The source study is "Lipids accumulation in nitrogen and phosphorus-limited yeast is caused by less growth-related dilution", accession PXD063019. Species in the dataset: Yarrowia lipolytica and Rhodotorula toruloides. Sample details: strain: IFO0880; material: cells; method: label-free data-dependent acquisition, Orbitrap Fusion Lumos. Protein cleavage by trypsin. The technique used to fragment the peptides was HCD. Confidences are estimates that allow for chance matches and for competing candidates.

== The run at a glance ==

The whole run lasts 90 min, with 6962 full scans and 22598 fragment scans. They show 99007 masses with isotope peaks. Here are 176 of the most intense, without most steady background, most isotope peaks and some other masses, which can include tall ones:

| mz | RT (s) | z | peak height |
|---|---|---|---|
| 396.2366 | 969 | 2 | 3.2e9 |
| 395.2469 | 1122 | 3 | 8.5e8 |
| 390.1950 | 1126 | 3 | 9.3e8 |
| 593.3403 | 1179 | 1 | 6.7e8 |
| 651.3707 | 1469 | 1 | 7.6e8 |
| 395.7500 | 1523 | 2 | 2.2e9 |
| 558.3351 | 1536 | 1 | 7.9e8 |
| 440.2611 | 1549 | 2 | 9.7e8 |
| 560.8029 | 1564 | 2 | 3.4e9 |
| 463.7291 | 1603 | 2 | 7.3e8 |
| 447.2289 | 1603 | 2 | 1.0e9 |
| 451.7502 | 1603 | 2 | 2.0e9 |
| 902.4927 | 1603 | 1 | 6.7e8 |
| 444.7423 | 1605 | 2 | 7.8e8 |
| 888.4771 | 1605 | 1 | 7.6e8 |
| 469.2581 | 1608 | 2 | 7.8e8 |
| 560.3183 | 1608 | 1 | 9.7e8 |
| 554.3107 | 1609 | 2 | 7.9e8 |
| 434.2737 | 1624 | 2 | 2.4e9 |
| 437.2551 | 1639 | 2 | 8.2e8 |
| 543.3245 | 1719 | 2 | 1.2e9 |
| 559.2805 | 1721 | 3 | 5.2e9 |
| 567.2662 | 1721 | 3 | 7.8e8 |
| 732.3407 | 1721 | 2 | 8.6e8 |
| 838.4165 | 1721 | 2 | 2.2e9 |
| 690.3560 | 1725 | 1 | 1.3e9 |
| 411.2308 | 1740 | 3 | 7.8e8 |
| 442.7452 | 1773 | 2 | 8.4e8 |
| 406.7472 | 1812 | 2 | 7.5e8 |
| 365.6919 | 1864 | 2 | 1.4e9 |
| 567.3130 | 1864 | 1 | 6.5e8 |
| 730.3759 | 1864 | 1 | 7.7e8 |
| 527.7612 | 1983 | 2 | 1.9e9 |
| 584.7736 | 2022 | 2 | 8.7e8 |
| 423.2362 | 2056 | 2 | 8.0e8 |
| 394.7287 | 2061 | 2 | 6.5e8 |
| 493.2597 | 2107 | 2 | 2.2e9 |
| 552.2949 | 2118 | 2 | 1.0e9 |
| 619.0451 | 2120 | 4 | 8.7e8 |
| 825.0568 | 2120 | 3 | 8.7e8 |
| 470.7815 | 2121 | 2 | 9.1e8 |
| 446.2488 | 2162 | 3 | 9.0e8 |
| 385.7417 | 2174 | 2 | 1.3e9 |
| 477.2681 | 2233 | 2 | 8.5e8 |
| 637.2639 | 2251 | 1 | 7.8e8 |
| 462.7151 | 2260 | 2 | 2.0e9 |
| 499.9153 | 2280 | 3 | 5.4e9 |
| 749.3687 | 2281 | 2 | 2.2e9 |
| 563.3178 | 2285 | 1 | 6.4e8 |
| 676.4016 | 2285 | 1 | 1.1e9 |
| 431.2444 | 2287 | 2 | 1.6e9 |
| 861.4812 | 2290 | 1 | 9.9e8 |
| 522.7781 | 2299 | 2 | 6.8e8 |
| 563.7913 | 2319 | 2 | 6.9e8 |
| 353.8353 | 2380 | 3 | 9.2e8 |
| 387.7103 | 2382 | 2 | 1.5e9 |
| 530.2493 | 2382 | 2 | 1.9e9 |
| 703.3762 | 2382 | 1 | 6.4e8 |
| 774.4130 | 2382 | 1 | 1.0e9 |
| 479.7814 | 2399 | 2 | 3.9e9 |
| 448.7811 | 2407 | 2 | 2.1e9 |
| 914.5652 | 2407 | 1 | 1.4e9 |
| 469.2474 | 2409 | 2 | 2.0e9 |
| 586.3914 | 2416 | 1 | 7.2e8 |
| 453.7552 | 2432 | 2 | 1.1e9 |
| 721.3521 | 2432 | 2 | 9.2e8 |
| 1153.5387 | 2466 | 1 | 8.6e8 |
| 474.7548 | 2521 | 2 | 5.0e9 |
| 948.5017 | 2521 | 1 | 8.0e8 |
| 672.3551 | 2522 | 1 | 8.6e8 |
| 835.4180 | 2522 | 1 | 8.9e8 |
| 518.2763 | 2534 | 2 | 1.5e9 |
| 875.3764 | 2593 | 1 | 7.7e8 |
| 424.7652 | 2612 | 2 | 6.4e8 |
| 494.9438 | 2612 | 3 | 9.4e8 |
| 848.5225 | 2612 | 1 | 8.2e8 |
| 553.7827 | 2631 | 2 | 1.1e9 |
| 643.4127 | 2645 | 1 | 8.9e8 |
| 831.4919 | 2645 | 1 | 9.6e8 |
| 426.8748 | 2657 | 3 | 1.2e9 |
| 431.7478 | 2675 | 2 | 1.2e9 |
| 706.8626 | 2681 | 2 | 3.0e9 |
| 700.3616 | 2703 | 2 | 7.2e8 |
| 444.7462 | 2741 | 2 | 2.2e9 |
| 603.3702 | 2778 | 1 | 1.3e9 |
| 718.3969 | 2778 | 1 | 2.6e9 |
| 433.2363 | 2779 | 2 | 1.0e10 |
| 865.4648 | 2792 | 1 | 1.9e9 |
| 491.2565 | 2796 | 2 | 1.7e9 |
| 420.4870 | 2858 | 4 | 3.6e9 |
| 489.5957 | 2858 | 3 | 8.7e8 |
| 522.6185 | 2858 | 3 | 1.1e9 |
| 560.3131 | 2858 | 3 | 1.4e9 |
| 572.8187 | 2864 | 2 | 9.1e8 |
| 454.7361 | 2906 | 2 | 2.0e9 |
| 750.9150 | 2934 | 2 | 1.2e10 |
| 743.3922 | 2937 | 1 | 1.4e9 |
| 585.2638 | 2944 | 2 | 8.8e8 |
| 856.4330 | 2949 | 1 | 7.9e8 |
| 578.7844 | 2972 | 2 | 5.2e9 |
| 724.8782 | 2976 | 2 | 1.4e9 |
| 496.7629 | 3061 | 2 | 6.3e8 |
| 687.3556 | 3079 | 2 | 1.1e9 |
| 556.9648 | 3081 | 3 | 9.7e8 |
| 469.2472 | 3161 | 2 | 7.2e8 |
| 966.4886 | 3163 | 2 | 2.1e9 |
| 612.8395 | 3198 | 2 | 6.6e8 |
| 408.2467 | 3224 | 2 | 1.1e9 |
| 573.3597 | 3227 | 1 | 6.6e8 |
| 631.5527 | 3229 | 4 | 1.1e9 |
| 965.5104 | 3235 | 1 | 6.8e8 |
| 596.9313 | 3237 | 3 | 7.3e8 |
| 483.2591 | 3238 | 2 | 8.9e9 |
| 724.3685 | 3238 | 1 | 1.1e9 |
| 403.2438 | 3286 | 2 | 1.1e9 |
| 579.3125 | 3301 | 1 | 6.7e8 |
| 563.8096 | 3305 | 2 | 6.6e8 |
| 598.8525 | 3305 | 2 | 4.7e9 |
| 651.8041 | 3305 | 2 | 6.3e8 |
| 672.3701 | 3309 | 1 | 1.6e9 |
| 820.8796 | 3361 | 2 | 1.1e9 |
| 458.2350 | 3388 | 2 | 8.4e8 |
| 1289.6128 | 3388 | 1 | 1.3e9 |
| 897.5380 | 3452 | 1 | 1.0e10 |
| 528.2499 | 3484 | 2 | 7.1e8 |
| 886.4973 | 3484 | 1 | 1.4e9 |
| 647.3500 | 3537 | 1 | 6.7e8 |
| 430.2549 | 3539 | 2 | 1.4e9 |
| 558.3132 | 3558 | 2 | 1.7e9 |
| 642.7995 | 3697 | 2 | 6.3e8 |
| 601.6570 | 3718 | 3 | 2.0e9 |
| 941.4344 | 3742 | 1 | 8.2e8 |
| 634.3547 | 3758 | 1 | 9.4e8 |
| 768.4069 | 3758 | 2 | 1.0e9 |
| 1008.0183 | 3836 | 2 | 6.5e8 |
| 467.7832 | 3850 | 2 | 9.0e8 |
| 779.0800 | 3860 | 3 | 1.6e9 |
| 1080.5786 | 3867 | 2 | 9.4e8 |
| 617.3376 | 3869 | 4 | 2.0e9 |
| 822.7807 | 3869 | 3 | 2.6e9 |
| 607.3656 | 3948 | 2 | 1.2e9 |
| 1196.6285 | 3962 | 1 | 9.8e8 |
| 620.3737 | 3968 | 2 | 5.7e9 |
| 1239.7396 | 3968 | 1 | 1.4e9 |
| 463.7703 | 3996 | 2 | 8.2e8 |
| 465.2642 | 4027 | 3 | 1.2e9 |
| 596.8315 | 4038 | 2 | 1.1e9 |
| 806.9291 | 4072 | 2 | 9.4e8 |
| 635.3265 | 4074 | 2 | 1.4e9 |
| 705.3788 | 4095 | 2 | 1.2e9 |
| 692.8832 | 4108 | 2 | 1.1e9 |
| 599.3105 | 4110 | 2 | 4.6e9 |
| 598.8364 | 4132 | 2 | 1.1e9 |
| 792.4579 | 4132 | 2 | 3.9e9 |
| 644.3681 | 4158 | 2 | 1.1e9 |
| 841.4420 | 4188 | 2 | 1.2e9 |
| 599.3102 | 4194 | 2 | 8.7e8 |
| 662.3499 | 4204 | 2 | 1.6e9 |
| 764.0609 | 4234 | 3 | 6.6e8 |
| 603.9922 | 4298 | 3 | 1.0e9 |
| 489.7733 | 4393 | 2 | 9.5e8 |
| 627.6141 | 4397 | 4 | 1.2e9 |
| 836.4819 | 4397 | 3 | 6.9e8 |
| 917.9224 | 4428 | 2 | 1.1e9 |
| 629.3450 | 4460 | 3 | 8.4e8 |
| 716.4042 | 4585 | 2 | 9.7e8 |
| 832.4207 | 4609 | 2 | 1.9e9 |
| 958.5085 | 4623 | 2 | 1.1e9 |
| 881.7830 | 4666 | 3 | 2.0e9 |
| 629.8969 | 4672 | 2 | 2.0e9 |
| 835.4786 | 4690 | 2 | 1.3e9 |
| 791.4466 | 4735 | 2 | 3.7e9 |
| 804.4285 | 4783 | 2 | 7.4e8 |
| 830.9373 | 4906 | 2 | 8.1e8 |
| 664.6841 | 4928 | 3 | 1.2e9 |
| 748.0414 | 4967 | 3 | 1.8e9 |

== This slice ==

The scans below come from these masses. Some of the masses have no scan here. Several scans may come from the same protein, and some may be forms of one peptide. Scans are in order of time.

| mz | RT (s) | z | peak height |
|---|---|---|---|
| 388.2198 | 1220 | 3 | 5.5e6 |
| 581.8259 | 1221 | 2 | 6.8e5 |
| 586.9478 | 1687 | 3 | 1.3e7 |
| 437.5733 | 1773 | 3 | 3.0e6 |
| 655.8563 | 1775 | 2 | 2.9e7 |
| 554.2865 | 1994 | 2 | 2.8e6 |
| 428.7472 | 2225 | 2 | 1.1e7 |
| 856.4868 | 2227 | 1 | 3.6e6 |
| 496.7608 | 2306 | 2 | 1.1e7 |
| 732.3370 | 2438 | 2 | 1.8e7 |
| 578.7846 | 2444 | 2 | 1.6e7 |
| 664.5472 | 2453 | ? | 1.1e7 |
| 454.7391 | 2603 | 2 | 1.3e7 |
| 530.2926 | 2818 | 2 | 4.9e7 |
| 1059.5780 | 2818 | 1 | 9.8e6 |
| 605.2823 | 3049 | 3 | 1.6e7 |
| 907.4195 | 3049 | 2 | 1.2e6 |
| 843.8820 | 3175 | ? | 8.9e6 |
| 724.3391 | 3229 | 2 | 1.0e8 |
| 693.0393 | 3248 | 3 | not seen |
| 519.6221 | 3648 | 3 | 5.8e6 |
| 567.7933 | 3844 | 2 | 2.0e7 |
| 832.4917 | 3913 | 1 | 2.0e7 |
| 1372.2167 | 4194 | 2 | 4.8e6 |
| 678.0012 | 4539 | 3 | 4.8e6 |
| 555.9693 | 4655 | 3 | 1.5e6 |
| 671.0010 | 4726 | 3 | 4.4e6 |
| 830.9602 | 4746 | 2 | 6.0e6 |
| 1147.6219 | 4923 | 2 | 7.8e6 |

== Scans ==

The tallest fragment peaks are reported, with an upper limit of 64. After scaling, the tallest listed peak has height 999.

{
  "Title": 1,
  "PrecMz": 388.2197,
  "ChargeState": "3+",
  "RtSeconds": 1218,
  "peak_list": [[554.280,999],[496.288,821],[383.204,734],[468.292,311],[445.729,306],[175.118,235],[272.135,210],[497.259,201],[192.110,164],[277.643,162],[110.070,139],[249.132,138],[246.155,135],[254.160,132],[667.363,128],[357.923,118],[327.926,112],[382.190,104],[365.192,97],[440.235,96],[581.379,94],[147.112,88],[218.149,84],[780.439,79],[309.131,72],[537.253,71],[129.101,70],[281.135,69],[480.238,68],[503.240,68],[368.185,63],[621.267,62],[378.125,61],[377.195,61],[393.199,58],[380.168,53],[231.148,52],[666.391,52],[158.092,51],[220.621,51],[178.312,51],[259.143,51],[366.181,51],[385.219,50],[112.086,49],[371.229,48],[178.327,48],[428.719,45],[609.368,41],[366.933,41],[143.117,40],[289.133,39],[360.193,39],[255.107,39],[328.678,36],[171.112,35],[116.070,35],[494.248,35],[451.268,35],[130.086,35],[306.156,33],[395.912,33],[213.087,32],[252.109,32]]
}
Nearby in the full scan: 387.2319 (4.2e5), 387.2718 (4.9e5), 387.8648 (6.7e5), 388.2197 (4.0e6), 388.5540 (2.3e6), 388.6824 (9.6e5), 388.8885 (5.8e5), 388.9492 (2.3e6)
Matches:
* RPELLGGGHAR | confident
Protein: BY PROTMAP: gi|472585139|gb|EMS22705.1| Rgp1 family protein [Rhodosporidium toruloides NP11] gi|647400096|emb|CDR45202.1| RHTO0S10e06722g1_1 [Rhodosporidium toruloides] (FGENESH: predicted gene_6.125, A0A0K3CFK7)
Marked peaks: 554.280 y6; 496.288 b4; 383.204 b3; 468.292 a4; 175.118 y1; 497.259 y5; 192.110 y3++; 277.643 y6++; 110.070 imm H; 249.132 y5++; 246.155 y2; 254.160 b2; 667.363 y7; 365.192 b3-H2O; 440.235 y4; 581.379 a5; 780.439 b8; 309.131 int(GGGH); 537.253 y6-NH3; 480.238 y5-NH3; 666.391 b6; 158.092 y1-NH3; 220.621 y4++; 366.181 b3-NH3; 112.086 imm R-NH3; 609.368 b5; 143.117 int(LG-CO); 171.112 int(LG); 252.109 int(GGH)

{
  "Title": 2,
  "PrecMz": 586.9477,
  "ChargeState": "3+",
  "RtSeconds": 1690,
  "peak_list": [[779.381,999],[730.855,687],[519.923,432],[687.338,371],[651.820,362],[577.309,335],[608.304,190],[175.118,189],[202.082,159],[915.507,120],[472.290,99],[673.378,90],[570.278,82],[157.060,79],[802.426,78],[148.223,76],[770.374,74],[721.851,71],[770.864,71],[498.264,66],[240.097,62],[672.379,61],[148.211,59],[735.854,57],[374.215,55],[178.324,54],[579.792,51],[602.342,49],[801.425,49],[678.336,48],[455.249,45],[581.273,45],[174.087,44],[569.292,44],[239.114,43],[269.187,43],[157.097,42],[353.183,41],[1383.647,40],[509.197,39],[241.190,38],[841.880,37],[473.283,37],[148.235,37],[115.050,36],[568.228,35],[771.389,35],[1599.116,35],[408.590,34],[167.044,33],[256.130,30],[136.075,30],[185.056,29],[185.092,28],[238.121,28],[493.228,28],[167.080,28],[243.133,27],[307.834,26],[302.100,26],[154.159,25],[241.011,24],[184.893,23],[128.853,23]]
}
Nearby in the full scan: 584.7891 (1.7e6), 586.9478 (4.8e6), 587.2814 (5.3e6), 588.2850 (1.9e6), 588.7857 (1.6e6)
Matches:
* SNPSASGYGPPEHFRR | confident
Protein: BY PROTMAP: gi|342319036|gb|EGU10988.1| Proteophosphoglycan ppg4 [Rhodotorula glutinis ATCC 204091] (FGENESH: predicted gene_14.71, A0A0K3CQA3)
Marked peaks: 779.381 y14++; 730.855 y13++; 519.923 y14+++; 687.338 y12++; 651.820 y11++; 608.304 y10++; 175.118 y1; 202.082 b2; 570.278 int(EHFR); 770.374 y14-H2O++; 721.851 y13-H2O++; 770.864 y14-NH3++; 498.264 y8++; 579.792 y9++; 678.336 y12-H2O++; 581.273 parent-NH3+++; 174.087 a2; 157.097 int(PS-CO); 256.130 int(PSA); 136.075 imm Y; 185.056 b2-NH3; 185.092 int(PS); 167.080 int(PS-H2O)
Likely also present: QQLEAQVAQR (2+), giving 374.215 y3; 473.283 y4; 672.379 y6; 801.425 y7

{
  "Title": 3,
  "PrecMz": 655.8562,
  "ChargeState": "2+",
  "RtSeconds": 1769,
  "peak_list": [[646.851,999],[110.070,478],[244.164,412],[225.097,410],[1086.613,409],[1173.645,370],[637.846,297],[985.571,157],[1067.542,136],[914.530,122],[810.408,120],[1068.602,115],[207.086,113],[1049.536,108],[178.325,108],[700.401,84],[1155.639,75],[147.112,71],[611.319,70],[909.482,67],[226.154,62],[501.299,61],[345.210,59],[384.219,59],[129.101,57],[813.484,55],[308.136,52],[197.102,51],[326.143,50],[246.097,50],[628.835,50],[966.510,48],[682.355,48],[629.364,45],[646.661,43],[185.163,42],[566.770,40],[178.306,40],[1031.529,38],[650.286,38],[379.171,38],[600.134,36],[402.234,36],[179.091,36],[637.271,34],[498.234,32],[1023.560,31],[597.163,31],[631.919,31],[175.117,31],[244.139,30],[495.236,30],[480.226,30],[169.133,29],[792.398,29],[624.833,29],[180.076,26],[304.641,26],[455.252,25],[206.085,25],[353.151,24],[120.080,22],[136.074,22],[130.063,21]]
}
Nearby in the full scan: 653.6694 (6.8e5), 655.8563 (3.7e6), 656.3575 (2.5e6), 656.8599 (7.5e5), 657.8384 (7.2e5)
Matches:
* HSTATLAQVGTPK | confident
Protein: THIF-type NAD/FAD binding fold domain-containing protein (FGENESH: predicted gene_1.292, A0A0K3CBB5)
Marked peaks: 646.851 parent-H2O++; 110.070 imm H; 244.164 y2; 225.097 b2; 1086.613 y11; 1173.645 y12; 985.571 y10; 1067.542 b11; 914.530 y9; 810.408 b8; 1068.602 y11-H2O; 207.086 b2-H2O; 1049.536 b11-H2O; 700.401 y7; 1155.639 y12-H2O; 147.112 y1; 611.319 b6; 909.482 b9; 226.154 y2-H2O; 501.299 y5; 345.210 y3; 384.219 y4-H2O; 129.101 y1-H2O; 813.484 y8; 308.136 b3-H2O; 197.102 a2; 326.143 b3; 966.510 b10; 682.355 b7; 629.364 y6; 379.171 b4-H2O; 402.234 y4; 498.234 b5; 480.226 b5-H2O; 792.398 b8-H2O; 455.252 b9++

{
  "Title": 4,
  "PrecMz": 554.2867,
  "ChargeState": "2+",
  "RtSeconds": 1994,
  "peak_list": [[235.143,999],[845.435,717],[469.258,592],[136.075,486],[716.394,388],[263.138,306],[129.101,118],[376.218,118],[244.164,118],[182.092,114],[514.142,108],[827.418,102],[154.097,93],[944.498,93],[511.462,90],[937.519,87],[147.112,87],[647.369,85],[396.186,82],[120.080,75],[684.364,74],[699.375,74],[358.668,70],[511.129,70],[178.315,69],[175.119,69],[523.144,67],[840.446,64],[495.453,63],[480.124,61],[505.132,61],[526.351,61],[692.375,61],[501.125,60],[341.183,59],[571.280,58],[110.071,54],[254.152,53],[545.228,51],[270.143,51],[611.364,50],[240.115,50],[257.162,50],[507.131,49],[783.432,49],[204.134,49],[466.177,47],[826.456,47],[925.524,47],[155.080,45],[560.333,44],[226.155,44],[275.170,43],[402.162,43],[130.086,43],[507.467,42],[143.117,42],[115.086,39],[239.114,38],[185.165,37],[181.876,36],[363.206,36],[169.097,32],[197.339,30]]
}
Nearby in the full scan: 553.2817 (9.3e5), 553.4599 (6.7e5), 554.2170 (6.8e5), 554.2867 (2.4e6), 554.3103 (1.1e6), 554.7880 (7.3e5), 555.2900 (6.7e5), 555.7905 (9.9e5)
Matches:
* YVEAEVELR | possible
Protein: BY PROTMAP: gi|472583602|gb|EMS21235.1| tetratricopeptide repeat protein 15 [Rhodosporidium toruloides NP11] gi|647396961|emb|CDR39710.1| RHTO0S04e08152g1_1 [Rhodosporidium toruloides] (FGENESH: predicted gene_1.327, A0A0K3CBE9), if the peptide is right
Marked peaks: 235.143 a2; 845.435 y7; 136.075 imm Y; 716.394 y6; 263.138 b2; 827.418 y7-H2O; 944.498 y8; 175.119 y1

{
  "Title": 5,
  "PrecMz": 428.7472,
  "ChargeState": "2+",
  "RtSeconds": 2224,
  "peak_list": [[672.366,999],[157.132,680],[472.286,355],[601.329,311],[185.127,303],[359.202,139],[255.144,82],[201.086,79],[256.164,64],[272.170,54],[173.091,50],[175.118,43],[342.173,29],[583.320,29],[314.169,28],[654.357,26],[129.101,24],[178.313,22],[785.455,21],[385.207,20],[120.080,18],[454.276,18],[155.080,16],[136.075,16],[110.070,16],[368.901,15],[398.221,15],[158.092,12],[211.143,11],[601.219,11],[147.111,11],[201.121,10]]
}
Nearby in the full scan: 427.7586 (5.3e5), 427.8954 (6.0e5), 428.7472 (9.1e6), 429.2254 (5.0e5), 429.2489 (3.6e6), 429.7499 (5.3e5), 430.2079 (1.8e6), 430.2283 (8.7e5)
Matches:
* ALAELSPR | confident
Protein: BY PROTMAP: gi|342319036|gb|EGU10988.1| Proteophosphoglycan ppg4 [Rhodotorula glutinis ATCC 204091] (FGENESH: predicted gene_14.71, A0A0K3CQA3)
Marked peaks: 672.366 y6; 157.132 a2; 472.286 y4; 601.329 y5; 185.127 b2; 359.202 y3; 255.144 y2-NH3; 201.086 int(AE); 256.164 b3; 272.170 y2; 173.091 int(AE-CO); 175.118 y1; 342.173 y3-NH3; 583.320 y5-H2O; 314.169 int(LAE); 654.357 y6-H2O; 785.455 y7; 385.207 b4; 454.276 y4-H2O; 158.092 y1-NH3; 201.121 int(LS)

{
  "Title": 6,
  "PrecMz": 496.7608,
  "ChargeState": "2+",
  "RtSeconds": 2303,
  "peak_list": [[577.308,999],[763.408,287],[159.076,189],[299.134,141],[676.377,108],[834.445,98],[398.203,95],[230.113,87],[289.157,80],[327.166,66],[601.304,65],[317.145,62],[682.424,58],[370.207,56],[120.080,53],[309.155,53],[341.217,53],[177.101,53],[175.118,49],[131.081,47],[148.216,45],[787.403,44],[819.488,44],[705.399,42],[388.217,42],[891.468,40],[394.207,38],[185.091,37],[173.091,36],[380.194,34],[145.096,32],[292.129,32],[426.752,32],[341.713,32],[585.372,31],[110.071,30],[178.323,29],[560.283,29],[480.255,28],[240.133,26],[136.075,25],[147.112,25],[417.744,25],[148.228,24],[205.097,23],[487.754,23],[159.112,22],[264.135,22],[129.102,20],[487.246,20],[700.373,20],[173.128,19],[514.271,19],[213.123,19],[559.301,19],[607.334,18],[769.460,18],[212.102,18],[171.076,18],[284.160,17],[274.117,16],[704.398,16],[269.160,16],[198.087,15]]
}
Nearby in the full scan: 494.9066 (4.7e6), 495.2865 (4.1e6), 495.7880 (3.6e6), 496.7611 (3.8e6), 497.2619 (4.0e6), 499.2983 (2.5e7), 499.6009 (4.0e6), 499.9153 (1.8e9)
Matches:
* TGASVPSAFR | confident
Protein: Nineteen complex-related protein 2-domain containing protein (FGENESH: predicted gene_11.168, A0A0K3CRN3)
Marked peaks: 577.308 y5; 763.408 y7; 159.076 b2; 299.134 b4-H2O; 676.377 y6; 834.445 y8; 398.203 b5-H2O; 230.113 b3; 289.157 y5++; 317.145 b4; 120.080 imm F; 175.118 y1; 131.081 a2; 891.468 y9; 185.091 int(PS); 560.283 y5-NH3; 480.255 y4; 487.754 parent-H2O++; 559.301 y5-H2O; 212.102 b3-H2O; 284.160 int(SVP)

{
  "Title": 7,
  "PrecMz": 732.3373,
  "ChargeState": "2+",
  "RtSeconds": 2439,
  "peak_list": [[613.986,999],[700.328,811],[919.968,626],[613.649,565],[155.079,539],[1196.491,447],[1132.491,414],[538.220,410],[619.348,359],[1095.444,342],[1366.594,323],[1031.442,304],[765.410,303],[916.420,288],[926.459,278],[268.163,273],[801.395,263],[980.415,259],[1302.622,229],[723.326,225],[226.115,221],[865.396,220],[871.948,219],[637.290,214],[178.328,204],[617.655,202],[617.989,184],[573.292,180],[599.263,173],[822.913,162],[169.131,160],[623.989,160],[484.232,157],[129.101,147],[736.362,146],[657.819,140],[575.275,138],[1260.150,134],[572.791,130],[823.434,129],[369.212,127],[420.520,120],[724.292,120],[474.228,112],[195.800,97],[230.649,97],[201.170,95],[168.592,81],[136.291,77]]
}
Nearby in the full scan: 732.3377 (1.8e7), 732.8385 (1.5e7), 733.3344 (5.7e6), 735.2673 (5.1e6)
Matches:
* PGLTDDEVVSEM[+15.9949]R | confident
Protein: ATPase, V1/A1 complex, subunit E (FGENESH: predicted gene_10.281, A0A0K3CKU5)
Marked peaks: 700.328 parent-CH4SO++; 155.079 b2; 1196.491 y10; 1132.491 y10-CH4SO; 538.220 y4; 1095.444 y9; 1366.594 y12; 916.420 y8-CH4SO; 268.163 b3; 801.395 y7-CH4SO; 980.415 y8; 723.326 parent-H2O++; 865.396 y7; 637.290 y5; 573.292 y5-CH4SO; 599.263 b6; 484.232 b5; 736.362 y6; 369.212 b4

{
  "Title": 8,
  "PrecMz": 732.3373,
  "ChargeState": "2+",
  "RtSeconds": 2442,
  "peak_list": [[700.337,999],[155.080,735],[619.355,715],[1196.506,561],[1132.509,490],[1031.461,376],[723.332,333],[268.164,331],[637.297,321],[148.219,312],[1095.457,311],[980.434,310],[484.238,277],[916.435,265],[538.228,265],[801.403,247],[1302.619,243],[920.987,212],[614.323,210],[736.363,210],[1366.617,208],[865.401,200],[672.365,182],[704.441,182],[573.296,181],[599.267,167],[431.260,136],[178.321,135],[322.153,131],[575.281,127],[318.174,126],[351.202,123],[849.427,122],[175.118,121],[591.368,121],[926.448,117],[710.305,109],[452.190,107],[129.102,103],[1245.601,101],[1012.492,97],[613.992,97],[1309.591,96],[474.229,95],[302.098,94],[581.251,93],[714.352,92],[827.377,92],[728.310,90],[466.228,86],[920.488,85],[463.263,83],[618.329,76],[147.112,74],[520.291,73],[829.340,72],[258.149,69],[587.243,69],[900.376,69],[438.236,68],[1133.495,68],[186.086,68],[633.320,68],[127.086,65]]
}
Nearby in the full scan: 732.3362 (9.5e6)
The same precursor as scan 7 and at about the same time. Recurring here: scan 7's y4, y5, y6, y7, y8, y9, y10 and y12.
Matches:
* PGLTDDEVVSEM[+15.9949]R | confident
Protein: ATPase, V1/A1 complex, subunit E (FGENESH: predicted gene_10.281, A0A0K3CKU5)
Marked peaks: 700.337 parent-CH4SO++; 155.080 b2; 1196.506 y10; 1132.509 y10-CH4SO; 1031.461 y9-CH4SO; 723.332 parent-H2O++; 268.164 b3; 637.297 y5; 1095.457 y9; 980.434 y8; 484.238 b5; 916.435 y8-CH4SO; 538.228 y4; 801.403 y7-CH4SO; 1302.619 y12-CH4SO; 736.363 y6; 1366.617 y12; 865.401 y7; 672.365 y6-CH4SO; 573.296 y5-CH4SO; 599.267 b6; 322.153 y2; 351.202 b4-H2O; 175.118 y1; 926.448 b9; 710.305 b7-H2O; 1309.591 y11; 474.229 y4-CH4SO; 581.251 b6-H2O; 827.377 b8; 728.310 b7; 466.228 b5-H2O; 127.086 a2

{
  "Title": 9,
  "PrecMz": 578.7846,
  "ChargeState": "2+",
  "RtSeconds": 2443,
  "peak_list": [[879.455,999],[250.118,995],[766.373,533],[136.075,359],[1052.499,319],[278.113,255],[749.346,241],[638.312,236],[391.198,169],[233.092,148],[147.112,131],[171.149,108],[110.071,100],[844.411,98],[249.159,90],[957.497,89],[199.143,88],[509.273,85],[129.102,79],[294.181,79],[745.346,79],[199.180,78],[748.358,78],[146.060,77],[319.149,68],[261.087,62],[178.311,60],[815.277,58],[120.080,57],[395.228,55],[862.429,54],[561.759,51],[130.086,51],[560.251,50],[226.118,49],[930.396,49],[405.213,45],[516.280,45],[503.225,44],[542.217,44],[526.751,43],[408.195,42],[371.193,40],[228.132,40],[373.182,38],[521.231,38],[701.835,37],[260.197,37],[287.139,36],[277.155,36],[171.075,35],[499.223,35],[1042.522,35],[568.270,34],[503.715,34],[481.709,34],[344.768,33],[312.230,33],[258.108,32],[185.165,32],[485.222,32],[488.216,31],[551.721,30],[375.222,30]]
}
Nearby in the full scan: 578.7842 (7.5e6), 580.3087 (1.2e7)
Matches:
* NYLQENTFK | confident
Protein: Proteophosphoglycan ppg4 (FGENESH: predicted gene_7.318, A0A0K3CHH3)
Marked peaks: 879.455 y7; 250.118 a2; 766.373 y6; 136.075 imm Y; 278.113 b2; 749.346 y6-NH3; 638.312 y5; 391.198 b3; 147.112 y1; 509.273 y4; 129.102 y1-H2O; 294.181 y2; 748.358 y6-H2O; 261.087 b2-NH3; 120.080 imm F; 395.228 y3; 862.429 y7-NH3; 130.086 y1-NH3; 405.213 int(YLQ); 371.193 int(LQE); 373.182 b3-H2O; 277.155 y2-NH3; 1042.522 y8; 258.108 int(QE)

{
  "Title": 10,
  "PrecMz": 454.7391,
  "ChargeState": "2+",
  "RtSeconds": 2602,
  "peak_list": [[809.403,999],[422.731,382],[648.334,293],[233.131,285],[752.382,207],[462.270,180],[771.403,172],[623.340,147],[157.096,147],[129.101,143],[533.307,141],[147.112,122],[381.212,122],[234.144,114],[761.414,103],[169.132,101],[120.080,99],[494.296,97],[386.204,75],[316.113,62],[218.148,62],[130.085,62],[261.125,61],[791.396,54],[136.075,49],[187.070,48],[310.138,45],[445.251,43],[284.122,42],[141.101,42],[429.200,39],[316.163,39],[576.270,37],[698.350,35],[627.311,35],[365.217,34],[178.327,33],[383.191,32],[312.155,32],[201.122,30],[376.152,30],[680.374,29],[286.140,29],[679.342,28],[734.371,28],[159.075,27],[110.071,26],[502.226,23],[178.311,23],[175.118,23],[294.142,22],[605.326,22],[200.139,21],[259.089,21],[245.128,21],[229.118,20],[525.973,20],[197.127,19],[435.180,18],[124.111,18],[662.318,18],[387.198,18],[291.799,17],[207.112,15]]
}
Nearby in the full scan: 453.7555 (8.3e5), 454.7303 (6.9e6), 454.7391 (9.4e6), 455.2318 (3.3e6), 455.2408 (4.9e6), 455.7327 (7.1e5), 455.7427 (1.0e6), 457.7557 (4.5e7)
Matches:
* VGEELFSK | confident
Protein: Putative cytoplasm protein (FGENESH: predicted gene_5.238, A0A0K3CE33)
Marked peaks: 809.403 y7; 752.382 y6; 623.340 y5; 157.096 b2; 129.101 a2; 147.112 y1; 381.212 y3; 234.144 y2; 120.080 imm F; 494.296 y4; 316.113 int(GEE); 130.085 y1-NH3; 791.396 y7-H2O; 187.070 int(GE); 429.200 int(GEEL); 286.140 b3; 734.371 y6-H2O; 159.075 int(GE-CO); 605.326 y5-H2O

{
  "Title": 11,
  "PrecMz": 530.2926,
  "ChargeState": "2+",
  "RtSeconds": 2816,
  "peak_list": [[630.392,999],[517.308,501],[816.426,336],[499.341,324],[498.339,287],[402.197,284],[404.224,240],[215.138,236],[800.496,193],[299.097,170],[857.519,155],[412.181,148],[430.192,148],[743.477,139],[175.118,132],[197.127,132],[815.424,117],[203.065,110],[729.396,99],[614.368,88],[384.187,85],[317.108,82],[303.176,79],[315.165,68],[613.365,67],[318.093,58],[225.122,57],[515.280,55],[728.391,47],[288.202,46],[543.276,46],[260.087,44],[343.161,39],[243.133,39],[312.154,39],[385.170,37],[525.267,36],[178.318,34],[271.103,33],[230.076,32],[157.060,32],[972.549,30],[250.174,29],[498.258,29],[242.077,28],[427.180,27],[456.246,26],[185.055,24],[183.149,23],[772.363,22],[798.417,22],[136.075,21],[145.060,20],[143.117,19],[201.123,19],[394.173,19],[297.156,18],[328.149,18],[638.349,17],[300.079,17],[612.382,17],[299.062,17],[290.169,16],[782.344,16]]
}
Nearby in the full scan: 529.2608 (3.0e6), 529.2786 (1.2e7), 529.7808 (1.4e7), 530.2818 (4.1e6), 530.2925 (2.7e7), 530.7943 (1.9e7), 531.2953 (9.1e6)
Matches:
* SN[+0.9840]GGIILTGAR | confident
Protein: ATPase, V1/A1 complex, subunit E (FGENESH: predicted gene_10.281, A0A0K3CKU5)
Marked peaks: 630.392 y6; 517.308 y5; 402.197 a5; 404.224 y4; 215.138 int(LT); 800.496 y8; 299.097 b4-H2O; 857.519 y9; 412.181 b5-H2O; 430.192 b5; 743.477 y7; 175.118 y1; 197.127 int(LT-H2O); 203.065 b2; 317.108 b4; 303.176 y3; 613.365 y6-NH3; 515.280 a6; 543.276 b6; 260.087 b3; 343.161 int(N[+0.9840]GGI); 525.267 b6-H2O; 230.076 int(N[+0.9840]GG); 972.549 y10; 242.077 b3-H2O; 185.055 b2-H2O; 638.349 b7-H2O; 300.079 b4-NH3; 612.382 y6-H2O

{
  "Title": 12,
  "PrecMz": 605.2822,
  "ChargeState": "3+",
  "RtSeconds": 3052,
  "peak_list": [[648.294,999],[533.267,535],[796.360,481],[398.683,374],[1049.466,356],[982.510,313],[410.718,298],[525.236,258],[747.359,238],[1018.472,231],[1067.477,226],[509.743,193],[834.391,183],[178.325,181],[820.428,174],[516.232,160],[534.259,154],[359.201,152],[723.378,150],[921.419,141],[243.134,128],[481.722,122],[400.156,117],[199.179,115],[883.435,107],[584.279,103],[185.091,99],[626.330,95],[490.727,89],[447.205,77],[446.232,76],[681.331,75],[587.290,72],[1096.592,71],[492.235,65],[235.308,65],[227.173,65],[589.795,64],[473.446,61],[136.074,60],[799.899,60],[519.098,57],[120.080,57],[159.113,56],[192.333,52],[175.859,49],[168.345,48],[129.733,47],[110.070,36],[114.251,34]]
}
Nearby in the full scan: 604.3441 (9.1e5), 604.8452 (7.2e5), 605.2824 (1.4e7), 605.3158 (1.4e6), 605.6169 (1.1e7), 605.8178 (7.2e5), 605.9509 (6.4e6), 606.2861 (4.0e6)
Matches:
* PDLAHFDPSSVDSSPSR | confident
Protein: BY PROTMAP: gi|342319036|gb|EGU10988.1| Proteophosphoglycan ppg4 [Rhodotorula glutinis ATCC 204091] (FGENESH: predicted gene_14.71, A0A0K3CQA3)
Marked peaks: 648.294 y6; 533.267 y5; 796.360 b7; 398.683 b7++; 1049.466 b10-H2O; 525.236 b10-H2O++; 747.359 y7; 1018.472 y10; 1067.477 b10; 509.743 y10++; 834.391 y8; 516.232 y5-NH3; 534.259 b5; 359.201 y3; 921.419 y9; 481.722 b9-H2O++; 400.156 int(HFD); 185.091 a2; 490.727 b9++; 447.205 b8++; 446.232 y4; 681.331 b6; 120.080 imm F; 110.070 imm H

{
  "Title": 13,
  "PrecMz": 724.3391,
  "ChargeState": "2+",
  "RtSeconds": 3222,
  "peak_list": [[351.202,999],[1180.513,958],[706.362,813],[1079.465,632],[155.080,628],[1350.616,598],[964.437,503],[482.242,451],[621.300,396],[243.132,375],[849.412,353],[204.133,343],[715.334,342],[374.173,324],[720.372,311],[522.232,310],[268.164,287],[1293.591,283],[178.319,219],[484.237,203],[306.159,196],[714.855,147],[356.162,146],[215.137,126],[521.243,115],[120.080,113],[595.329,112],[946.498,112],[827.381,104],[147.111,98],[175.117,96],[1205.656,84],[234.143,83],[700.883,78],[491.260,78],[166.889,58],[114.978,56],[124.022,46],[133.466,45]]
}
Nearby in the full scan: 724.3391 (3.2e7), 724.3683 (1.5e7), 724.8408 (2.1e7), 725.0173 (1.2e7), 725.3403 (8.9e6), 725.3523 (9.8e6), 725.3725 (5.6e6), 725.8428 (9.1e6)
Relative to scan 7, the neutral mass is about 16.00 Da lighter. Recurring here: that scan's b2, b3 and b5. Moved by the same mass: that scan's y4 to 522.232, y5 to 621.300, y6 to 720.372, y7 to 849.412, y8 to 964.437.
Matches:
* PGLTDDEVVSEMR | confident
Protein: ATPase, V1/A1 complex, subunit E (FGENESH: predicted gene_10.281, A0A0K3CKU5)
Marked peaks: 351.202 b4-H2O; 1180.513 y10; 1079.465 y9; 155.080 b2; 1350.616 y12; 964.437 y8; 621.300 y5; 849.412 y7; 715.334 parent-H2O++; 720.372 y6; 522.232 y4; 268.164 b3; 1293.591 y11; 484.237 b5; 306.159 y2; 215.137 int(LT); 827.381 b8; 175.117 y1

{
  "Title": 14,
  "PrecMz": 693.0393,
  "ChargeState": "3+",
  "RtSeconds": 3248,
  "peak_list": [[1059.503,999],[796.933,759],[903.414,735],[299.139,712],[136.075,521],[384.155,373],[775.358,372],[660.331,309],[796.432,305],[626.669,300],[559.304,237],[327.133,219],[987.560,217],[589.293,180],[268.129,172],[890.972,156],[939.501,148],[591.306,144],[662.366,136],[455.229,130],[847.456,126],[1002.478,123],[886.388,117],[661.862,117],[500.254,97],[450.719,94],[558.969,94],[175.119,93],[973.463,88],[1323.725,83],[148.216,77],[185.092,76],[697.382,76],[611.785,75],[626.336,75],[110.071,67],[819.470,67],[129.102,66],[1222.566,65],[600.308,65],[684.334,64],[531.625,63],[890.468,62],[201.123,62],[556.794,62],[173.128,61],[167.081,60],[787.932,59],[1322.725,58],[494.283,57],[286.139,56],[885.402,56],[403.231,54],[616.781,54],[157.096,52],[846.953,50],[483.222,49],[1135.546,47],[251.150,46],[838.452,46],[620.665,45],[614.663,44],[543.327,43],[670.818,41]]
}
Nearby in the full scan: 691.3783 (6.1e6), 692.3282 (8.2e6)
Matches:
* LSPSTPTAPTHPAYLASPIR | confident
Protein: BY PROTMAP: gi|342319036|gb|EGU10988.1| Proteophosphoglycan ppg4 [Rhodotorula glutinis ATCC 204091] (FGENESH: predicted gene_14.71, A0A0K3CQA3)
Marked peaks: 136.075 imm Y; 796.432 y15++; 987.560 y9; 662.366 y12++ M+1; 661.862 y12++; 175.119 y1; 1323.725 y12 M+1; 697.382 y13++; 626.336 y18+++; 110.071 imm H; 819.470 y7; 890.468 y17++; 201.123 b2; 173.128 a2; 1322.725 y12; 494.283 y9++; 846.953 y16++; 543.327 y5

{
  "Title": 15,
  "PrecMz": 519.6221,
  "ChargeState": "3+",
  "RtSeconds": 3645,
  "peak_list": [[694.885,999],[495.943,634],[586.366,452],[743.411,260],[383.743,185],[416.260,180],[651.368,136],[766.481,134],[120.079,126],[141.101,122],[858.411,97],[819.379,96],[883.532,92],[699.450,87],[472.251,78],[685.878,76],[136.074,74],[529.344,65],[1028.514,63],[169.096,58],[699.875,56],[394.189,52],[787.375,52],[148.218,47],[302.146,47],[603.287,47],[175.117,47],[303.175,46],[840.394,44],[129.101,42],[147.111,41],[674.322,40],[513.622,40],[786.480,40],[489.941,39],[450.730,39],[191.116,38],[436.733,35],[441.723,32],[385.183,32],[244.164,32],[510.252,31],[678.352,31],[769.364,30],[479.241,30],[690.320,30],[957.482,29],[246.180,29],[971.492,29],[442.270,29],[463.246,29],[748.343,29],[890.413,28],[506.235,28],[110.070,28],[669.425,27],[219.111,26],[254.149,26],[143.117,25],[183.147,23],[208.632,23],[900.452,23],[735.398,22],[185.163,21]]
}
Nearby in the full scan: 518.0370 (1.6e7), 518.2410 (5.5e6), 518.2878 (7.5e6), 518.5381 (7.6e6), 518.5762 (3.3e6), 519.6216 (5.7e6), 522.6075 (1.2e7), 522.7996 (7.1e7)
Matches:
* APSFRDPSLGILQR | confident
Protein: Nineteen complex-related protein 2-domain containing protein (FGENESH: predicted gene_11.168, A0A0K3CRN3)
Marked peaks: 694.885 y12++; 495.943 y13+++; 586.366 y5; 743.411 y13++; 416.260 y3; 651.368 y11++; 120.079 imm F; 141.101 a2; 858.411 b8; 883.532 y8; 699.450 y6; 685.878 y12-H2O++; 529.344 y4; 1028.514 b10; 169.096 b2; 603.287 int(PSFRD); 175.117 y1; 303.175 y2; 840.394 b8-H2O; 674.322 b6; 513.622 parent-H2O+++; 786.480 y7; 385.183 b4-H2O; 971.492 b9; 442.270 y8++; 506.235 int(SFRD); 208.632 y3++

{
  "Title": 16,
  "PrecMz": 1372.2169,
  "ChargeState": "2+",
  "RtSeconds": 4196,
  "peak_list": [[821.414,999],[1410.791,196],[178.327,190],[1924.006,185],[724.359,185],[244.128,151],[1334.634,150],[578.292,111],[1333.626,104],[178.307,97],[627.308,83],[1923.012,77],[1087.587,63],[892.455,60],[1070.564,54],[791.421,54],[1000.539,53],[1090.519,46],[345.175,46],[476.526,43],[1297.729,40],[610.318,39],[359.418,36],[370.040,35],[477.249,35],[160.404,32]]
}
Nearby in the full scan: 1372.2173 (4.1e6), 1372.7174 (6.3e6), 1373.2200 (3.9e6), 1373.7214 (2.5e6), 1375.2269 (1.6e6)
Matches:
* LFAESNKPISPLLPEQSAPPPGQTPQ | probable
Protein: Mitochondrial import inner membrane translocase subunit (AAT19DRAFT_13248, A0A061AW40)
Marked peaks: 821.414 y8; 1410.791 b13; 724.359 y7; 244.128 y2; 1334.634 y13 M+1; 578.292 int(PPPGQT); 1333.626 y13; 627.308 y6; 1923.012 b18; 1087.587 b10; 892.455 y9; 1000.539 b9; 1090.519 y11-NH3; 345.175 y3

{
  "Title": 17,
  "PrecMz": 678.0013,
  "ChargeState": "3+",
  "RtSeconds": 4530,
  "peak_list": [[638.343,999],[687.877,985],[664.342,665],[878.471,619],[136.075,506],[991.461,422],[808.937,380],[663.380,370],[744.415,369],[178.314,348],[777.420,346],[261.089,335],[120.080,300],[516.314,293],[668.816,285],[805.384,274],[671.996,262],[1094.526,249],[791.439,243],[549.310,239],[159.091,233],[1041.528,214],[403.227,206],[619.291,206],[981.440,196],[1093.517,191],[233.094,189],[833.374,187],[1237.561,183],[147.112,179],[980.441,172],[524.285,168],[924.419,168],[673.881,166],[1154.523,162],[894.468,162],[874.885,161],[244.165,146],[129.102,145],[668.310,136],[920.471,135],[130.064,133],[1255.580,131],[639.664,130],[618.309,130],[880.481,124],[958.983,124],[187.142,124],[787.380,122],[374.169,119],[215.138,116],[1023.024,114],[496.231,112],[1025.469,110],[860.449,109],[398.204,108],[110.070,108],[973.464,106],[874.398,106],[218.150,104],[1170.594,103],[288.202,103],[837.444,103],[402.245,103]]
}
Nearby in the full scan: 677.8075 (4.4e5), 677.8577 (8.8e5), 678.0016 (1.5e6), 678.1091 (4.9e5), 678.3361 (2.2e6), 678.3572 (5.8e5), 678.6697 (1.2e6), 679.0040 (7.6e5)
Matches:
* EGAHPIAEWYTIDFVQR | probable
Protein: Proteophosphoglycan ppg4 (FGENESH: predicted gene_7.318, A0A0K3CHH3)
Marked peaks: 664.342 y5; 878.471 y7; 136.075 imm Y; 991.461 b9; 777.420 y6; 120.080 imm F; 805.384 b8; 671.996 parent-H2O+++; 549.310 y4; 159.091 imm W; 1041.528 y8; 619.291 b11-H2O++; 1237.561 b11-H2O; 1154.523 b10; 1255.580 b11; 787.380 b8-H2O; 496.231 b9++; 860.449 y7-H2O; 110.070 imm H; 973.464 b9-H2O; 402.245 y3

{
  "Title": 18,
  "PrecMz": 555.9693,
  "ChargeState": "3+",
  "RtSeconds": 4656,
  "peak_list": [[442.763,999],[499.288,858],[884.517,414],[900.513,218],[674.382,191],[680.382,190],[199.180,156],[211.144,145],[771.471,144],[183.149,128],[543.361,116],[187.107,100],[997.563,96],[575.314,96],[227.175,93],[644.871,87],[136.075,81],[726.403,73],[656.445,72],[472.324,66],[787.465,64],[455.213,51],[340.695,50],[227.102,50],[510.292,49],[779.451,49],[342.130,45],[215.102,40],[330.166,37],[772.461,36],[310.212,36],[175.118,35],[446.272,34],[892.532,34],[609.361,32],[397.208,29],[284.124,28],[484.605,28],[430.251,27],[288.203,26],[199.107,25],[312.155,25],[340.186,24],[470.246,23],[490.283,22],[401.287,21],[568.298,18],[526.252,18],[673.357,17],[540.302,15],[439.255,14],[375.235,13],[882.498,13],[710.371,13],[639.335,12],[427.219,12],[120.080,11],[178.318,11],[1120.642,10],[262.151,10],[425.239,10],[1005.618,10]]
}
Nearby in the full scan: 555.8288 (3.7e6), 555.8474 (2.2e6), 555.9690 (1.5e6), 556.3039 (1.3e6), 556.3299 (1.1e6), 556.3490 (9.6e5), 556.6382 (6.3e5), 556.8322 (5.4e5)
Matches:
* DVYPADLLVPISHAR | probable
Protein: 2,5-diamino-6-ribosylamino-4(3H)-pyrimidinone 5'-phosphate reductase (FGENESH: predicted gene_9.493, A0A0K3CQ42)
Marked peaks: 680.382 y6; 187.107 a2; 644.871 y12++; 136.075 imm Y; 726.403 y13++; 340.695 y6++; 779.451 y7; 215.102 b2; 175.118 y1; 892.532 y8; 484.605 y13+++; 430.251 y12+++; 470.246 y4; 1120.642 y10; 1005.618 y9

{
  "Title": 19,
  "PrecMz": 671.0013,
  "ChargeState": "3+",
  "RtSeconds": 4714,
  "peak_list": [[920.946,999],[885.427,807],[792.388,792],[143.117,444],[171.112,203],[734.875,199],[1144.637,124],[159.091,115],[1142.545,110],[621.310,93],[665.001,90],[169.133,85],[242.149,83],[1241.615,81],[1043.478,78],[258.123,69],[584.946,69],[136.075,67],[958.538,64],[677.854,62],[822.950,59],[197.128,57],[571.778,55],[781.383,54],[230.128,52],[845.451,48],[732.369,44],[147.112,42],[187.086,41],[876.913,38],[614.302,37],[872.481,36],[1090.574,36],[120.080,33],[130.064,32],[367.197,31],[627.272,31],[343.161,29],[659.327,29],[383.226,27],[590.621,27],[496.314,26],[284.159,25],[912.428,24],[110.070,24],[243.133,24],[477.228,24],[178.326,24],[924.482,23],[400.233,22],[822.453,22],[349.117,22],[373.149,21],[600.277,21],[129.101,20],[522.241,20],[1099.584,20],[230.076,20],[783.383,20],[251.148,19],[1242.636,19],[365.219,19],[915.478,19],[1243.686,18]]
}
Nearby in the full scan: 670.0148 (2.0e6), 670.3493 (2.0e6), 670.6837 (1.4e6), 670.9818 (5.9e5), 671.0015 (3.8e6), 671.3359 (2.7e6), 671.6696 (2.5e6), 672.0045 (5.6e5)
Matches:
* GLAWDNLVVFDREEGYK | confident
Protein: THIF-type NAD/FAD binding fold domain-containing protein (FGENESH: predicted gene_1.292, A0A0K3CBB5)
Marked peaks: 920.946 y15++; 885.427 y14++; 792.388 y13++; 143.117 a2; 171.112 b2; 734.875 y12++; 159.091 imm W; 1142.545 y9; 621.310 y10++; 665.001 parent-H2O+++; 242.149 b3; 1241.615 y10; 1043.478 y8; 258.123 int(AW); 136.075 imm Y; 677.854 y11++; 571.778 y9++; 781.383 y6; 230.128 int(AW-CO); 147.112 y1; 876.913 y14-NH3++; 614.302 y15+++; 120.080 imm F; 367.197 y3; 343.161 int(DNL); 590.621 y14+++; 912.428 y15-NH3++; 373.149 int(AWD); 129.101 y1-H2O; 522.241 y8++; 230.076 int(DN); 783.383 y13-H2O++

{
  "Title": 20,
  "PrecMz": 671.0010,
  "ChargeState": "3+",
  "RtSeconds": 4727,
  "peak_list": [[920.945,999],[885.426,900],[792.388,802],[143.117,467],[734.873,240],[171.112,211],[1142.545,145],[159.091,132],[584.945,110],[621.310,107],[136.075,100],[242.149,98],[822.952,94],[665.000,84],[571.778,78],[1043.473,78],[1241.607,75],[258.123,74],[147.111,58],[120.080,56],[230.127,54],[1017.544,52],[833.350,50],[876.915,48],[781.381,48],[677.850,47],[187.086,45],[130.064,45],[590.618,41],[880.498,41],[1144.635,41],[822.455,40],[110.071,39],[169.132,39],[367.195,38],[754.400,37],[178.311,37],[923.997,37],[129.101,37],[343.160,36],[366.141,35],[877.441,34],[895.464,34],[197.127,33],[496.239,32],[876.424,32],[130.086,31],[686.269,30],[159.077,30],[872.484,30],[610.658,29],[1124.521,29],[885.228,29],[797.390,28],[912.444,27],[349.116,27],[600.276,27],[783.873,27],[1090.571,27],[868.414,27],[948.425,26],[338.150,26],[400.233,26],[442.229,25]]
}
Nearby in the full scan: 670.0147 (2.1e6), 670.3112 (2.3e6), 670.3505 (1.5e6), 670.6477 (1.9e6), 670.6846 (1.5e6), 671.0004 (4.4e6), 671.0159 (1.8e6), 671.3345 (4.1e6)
The same precursor as scan 19 and at about the same time. Recurring here: scan 19's y10, y10++, y11++, y12++, y13++, y14++, y14+++ and y15++.
Matches:
* GLAWDNLVVFDREEGYK | confident
Protein: THIF-type NAD/FAD binding fold domain-containing protein (FGENESH: predicted gene_1.292, A0A0K3CBB5)
Marked peaks: 920.945 y15++; 885.426 y14++; 792.388 y13++; 143.117 a2; 734.873 y12++; 171.112 b2; 1142.545 y9; 159.091 imm W; 621.310 y10++; 136.075 imm Y; 242.149 b3; 665.000 parent-H2O+++; 571.778 y9++; 1043.473 y8; 1241.607 y10; 258.123 int(AW); 147.111 y1; 120.080 imm F; 230.127 int(AW-CO); 876.915 y14-NH3++; 781.381 y6; 677.850 y11++; 590.618 y14+++; 367.195 y3; 129.101 y1-H2O; 343.160 int(DNL); 496.239 y4; 876.424 y14-H2O++; 130.086 y1-NH3; 783.873 y13-NH3++; 442.229 int(DNLV)

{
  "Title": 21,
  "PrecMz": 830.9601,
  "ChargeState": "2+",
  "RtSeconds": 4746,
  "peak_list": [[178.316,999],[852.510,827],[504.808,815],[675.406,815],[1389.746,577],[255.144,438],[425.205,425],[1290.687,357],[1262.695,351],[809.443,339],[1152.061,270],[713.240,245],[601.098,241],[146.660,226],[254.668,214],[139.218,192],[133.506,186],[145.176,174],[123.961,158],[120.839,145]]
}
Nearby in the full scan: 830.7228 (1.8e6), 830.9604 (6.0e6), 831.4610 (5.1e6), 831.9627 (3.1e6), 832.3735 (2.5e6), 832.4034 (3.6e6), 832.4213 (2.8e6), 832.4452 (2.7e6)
Matches:
* [-17.0265]-QAELVERPWVVVPR | probable
Protein: Proteophosphoglycan ppg4 (FGENESH: predicted gene_7.318, A0A0K3CHH3)
Marked peaks: 852.510 y7; 504.808 y8++; 675.406 y11++; 1389.746 b12; 255.144 y2-NH3; 425.205 b4; 1290.687 b11; 1262.695 a11

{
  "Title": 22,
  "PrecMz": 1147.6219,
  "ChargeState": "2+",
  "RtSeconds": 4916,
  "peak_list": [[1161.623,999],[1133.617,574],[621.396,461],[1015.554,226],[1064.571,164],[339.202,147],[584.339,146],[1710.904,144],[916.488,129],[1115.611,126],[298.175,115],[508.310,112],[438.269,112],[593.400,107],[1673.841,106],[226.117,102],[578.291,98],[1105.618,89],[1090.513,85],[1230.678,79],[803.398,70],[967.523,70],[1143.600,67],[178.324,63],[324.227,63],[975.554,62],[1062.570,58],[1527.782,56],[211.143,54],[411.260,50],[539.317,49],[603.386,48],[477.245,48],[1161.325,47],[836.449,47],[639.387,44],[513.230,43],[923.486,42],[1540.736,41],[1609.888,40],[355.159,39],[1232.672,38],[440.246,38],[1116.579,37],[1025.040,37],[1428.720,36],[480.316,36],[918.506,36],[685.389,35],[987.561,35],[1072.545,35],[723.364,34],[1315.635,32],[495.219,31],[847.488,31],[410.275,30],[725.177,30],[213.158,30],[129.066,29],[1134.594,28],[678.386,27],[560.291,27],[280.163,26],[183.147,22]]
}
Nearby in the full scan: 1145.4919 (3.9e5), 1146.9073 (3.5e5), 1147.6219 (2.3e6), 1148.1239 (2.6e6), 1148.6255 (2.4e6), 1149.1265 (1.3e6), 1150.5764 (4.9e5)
Matches:
* PISPLLPEQSAPPPGQTPQLVGA | confident
Protein: Mitochondrial import inner membrane translocase subunit (AAT19DRAFT_13248, A0A061AW40)
Marked peaks: 1161.623 y12; 1133.617 b11; 621.396 b6; 1064.571 y11; 339.202 int(PQL); 584.339 y6; 1710.904 b17; 1115.611 b11-H2O; 298.175 b3; 508.310 b5; 438.269 int(PQLV); 593.400 a6; 1673.841 y17; 226.117 int(PQ); 578.291 int(PPPGQT); 1105.618 a11; 1230.678 b12; 967.523 y10; 1143.600 y12-H2O; 324.227 int(PLL); 975.554 b9; 1062.570 b10; 211.143 b2; 411.260 int(ISPL); 603.386 b6-H2O; 477.245 int(PPPGQ); 513.230 int(PEQSA); 355.159 int(PEQ); 1232.672 y13; 440.246 int(TPQL); 1116.579 b11-NH3; 480.316 a5; 685.389 y7; 847.488 b8; 213.158 int(LV); 129.066 y2-H2O; 280.163 b3-H2O; 183.147 a2

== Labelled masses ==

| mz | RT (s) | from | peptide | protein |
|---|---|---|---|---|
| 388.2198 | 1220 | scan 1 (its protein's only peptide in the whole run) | RPELLGGGHAR | BY PROTMAP: gi|472585139|gb|EMS22705.1| Rgp1 family protein [Rhodosporidium toruloides NP11] gi|647400096|emb|CDR45202.1| RHTO0S10e06722g1_1 [Rhodosporidium toruloides] (A0A0K3CFK7) (rests on one peptide) |
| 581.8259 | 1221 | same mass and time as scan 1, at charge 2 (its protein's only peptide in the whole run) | RPELLGGGHAR | BY PROTMAP: gi|472585139|gb|EMS22705.1| Rgp1 family protein [Rhodosporidium toruloides NP11] gi|647400096|emb|CDR45202.1| RHTO0S10e06722g1_1 [Rhodosporidium toruloides] (A0A0K3CFK7) (rests on one peptide) |
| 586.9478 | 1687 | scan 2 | SNPSASGYGPPEHFRR | BY PROTMAP: gi|342319036|gb|EGU10988.1| Proteophosphoglycan ppg4 [Rhodotorula glutinis ATCC 204091] (A0A0K3CQA3) |
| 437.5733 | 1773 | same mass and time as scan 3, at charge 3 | HSTATLAQVGTPK | THIF-type NAD/FAD binding fold domain-containing protein (A0A0K3CBB5) |
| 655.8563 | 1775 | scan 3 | HSTATLAQVGTPK | THIF-type NAD/FAD binding fold domain-containing protein (A0A0K3CBB5) |
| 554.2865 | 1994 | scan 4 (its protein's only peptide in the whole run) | YVEAEVELR (uncertain) | BY PROTMAP: gi|472583602|gb|EMS21235.1| tetratricopeptide repeat protein 15 [Rhodosporidium toruloides NP11] gi|647396961|emb|CDR39710.1| RHTO0S04e08152g1_1 [Rhodosporidium toruloides] (A0A0K3CBE9), if the peptide is right (rests on one peptide) |
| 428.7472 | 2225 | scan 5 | ALAELSPR | BY PROTMAP: gi|342319036|gb|EGU10988.1| Proteophosphoglycan ppg4 [Rhodotorula glutinis ATCC 204091] (A0A0K3CQA3) |
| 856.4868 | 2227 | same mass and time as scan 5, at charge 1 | ALAELSPR | BY PROTMAP: gi|342319036|gb|EGU10988.1| Proteophosphoglycan ppg4 [Rhodotorula glutinis ATCC 204091] (A0A0K3CQA3) |
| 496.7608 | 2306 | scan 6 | TGASVPSAFR | Nineteen complex-related protein 2-domain containing protein (A0A0K3CRN3) |
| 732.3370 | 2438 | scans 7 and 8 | PGLTDDEVVSEM[+15.9949]R | ATPase, V1/A1 complex, subunit E (A0A0K3CKU5) |
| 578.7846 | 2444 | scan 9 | NYLQENTFK | Proteophosphoglycan ppg4 (A0A0K3CHH3) |
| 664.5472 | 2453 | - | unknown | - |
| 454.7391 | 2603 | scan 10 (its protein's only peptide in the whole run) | VGEELFSK | Putative cytoplasm protein (A0A0K3CE33) (rests on one peptide) |
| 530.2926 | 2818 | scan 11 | SN[+0.9840]GGIILTGAR | ATPase, V1/A1 complex, subunit E (A0A0K3CKU5) |
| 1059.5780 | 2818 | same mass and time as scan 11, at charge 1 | SN[+0.9840]GGIILTGAR | ATPase, V1/A1 complex, subunit E (A0A0K3CKU5) |
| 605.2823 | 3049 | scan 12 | PDLAHFDPSSVDSSPSR | BY PROTMAP: gi|342319036|gb|EGU10988.1| Proteophosphoglycan ppg4 [Rhodotorula glutinis ATCC 204091] (A0A0K3CQA3) |
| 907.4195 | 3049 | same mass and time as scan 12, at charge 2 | PDLAHFDPSSVDSSPSR | BY PROTMAP: gi|342319036|gb|EGU10988.1| Proteophosphoglycan ppg4 [Rhodotorula glutinis ATCC 204091] (A0A0K3CQA3) |
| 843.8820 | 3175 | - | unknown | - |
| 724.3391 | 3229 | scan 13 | PGLTDDEVVSEMR | ATPase, V1/A1 complex, subunit E (A0A0K3CKU5) |
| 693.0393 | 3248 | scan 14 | LSPSTPTAPTHPAYLASPIR | BY PROTMAP: gi|342319036|gb|EGU10988.1| Proteophosphoglycan ppg4 [Rhodotorula glutinis ATCC 204091] (A0A0K3CQA3) |
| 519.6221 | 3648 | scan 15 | APSFRDPSLGILQR | Nineteen complex-related protein 2-domain containing protein (A0A0K3CRN3) |
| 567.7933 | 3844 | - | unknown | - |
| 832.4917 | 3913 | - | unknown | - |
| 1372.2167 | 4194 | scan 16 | LFAESNKPISPLLPEQSAPPPGQTPQ | Mitochondrial import inner membrane translocase subunit (A0A061AW40) |
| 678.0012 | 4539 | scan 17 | EGAHPIAEWYTIDFVQR | Proteophosphoglycan ppg4 (A0A0K3CHH3) |
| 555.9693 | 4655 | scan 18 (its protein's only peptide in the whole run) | DVYPADLLVPISHAR | 2,5-diamino-6-ribosylamino-4(3H)-pyrimidinone 5'-phosphate reductase (A0A0K3CQ42) (rests on one peptide) |
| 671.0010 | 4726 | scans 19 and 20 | GLAWDNLVVFDREEGYK | THIF-type NAD/FAD binding fold domain-containing protein (A0A0K3CBB5) |
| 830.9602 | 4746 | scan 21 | [-17.0265]-QAELVERPWVVVPR | Proteophosphoglycan ppg4 (A0A0K3CHH3) |
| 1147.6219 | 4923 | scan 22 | PISPLLPEQSAPPPGQTPQLVGA | Mitochondrial import inner membrane translocase subunit (A0A061AW40) |

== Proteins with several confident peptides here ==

- Scans 2, 5, 12 and 14: 4 peptides of BY PROTMAP: gi|342319036|gb|EGU10988.1| Proteophosphoglycan ppg4 [Rhodotorula glutinis ATCC 204091] (FGENESH: predicted gene_14.71, A0A0K3CQA3). These scans cover residues 2-18, 210-225, 879-898 and 1025-1032 of its 1700 residues.
- Scans 3, 19 and 20: 2 peptides of THIF-type NAD/FAD binding fold domain-containing protein (FGENESH: predicted gene_1.292, A0A0K3CBB5). These scans cover residues 179-191 and 441-457 of its 496 residues.
- Scans 6 and 15: 2 peptides of Nineteen complex-related protein 2-domain containing protein (FGENESH: predicted gene_11.168, A0A0K3CRN3). These scans cover residues 466-475 and 564-577 of its 864 residues.
- Scans 7, 8, 11 and 13: 2 peptides of ATPase, V1/A1 complex, subunit E (FGENESH: predicted gene_10.281, A0A0K3CKU5). These scans cover residues 2-14 and 176-186 of its 223 residues.
- Scans 9, 17 and 21: 3 peptides of Proteophosphoglycan ppg4 (FGENESH: predicted gene_7.318, A0A0K3CHH3). These scans cover residues 371-384, 723-739 and 1036-1044 of its 1322 residues.
- Scans 16 and 22: 2 peptides of Mitochondrial import inner membrane translocase subunit (AAT19DRAFT_13248, A0A061AW40). These scans cover residues 136-165 of its 165 residues.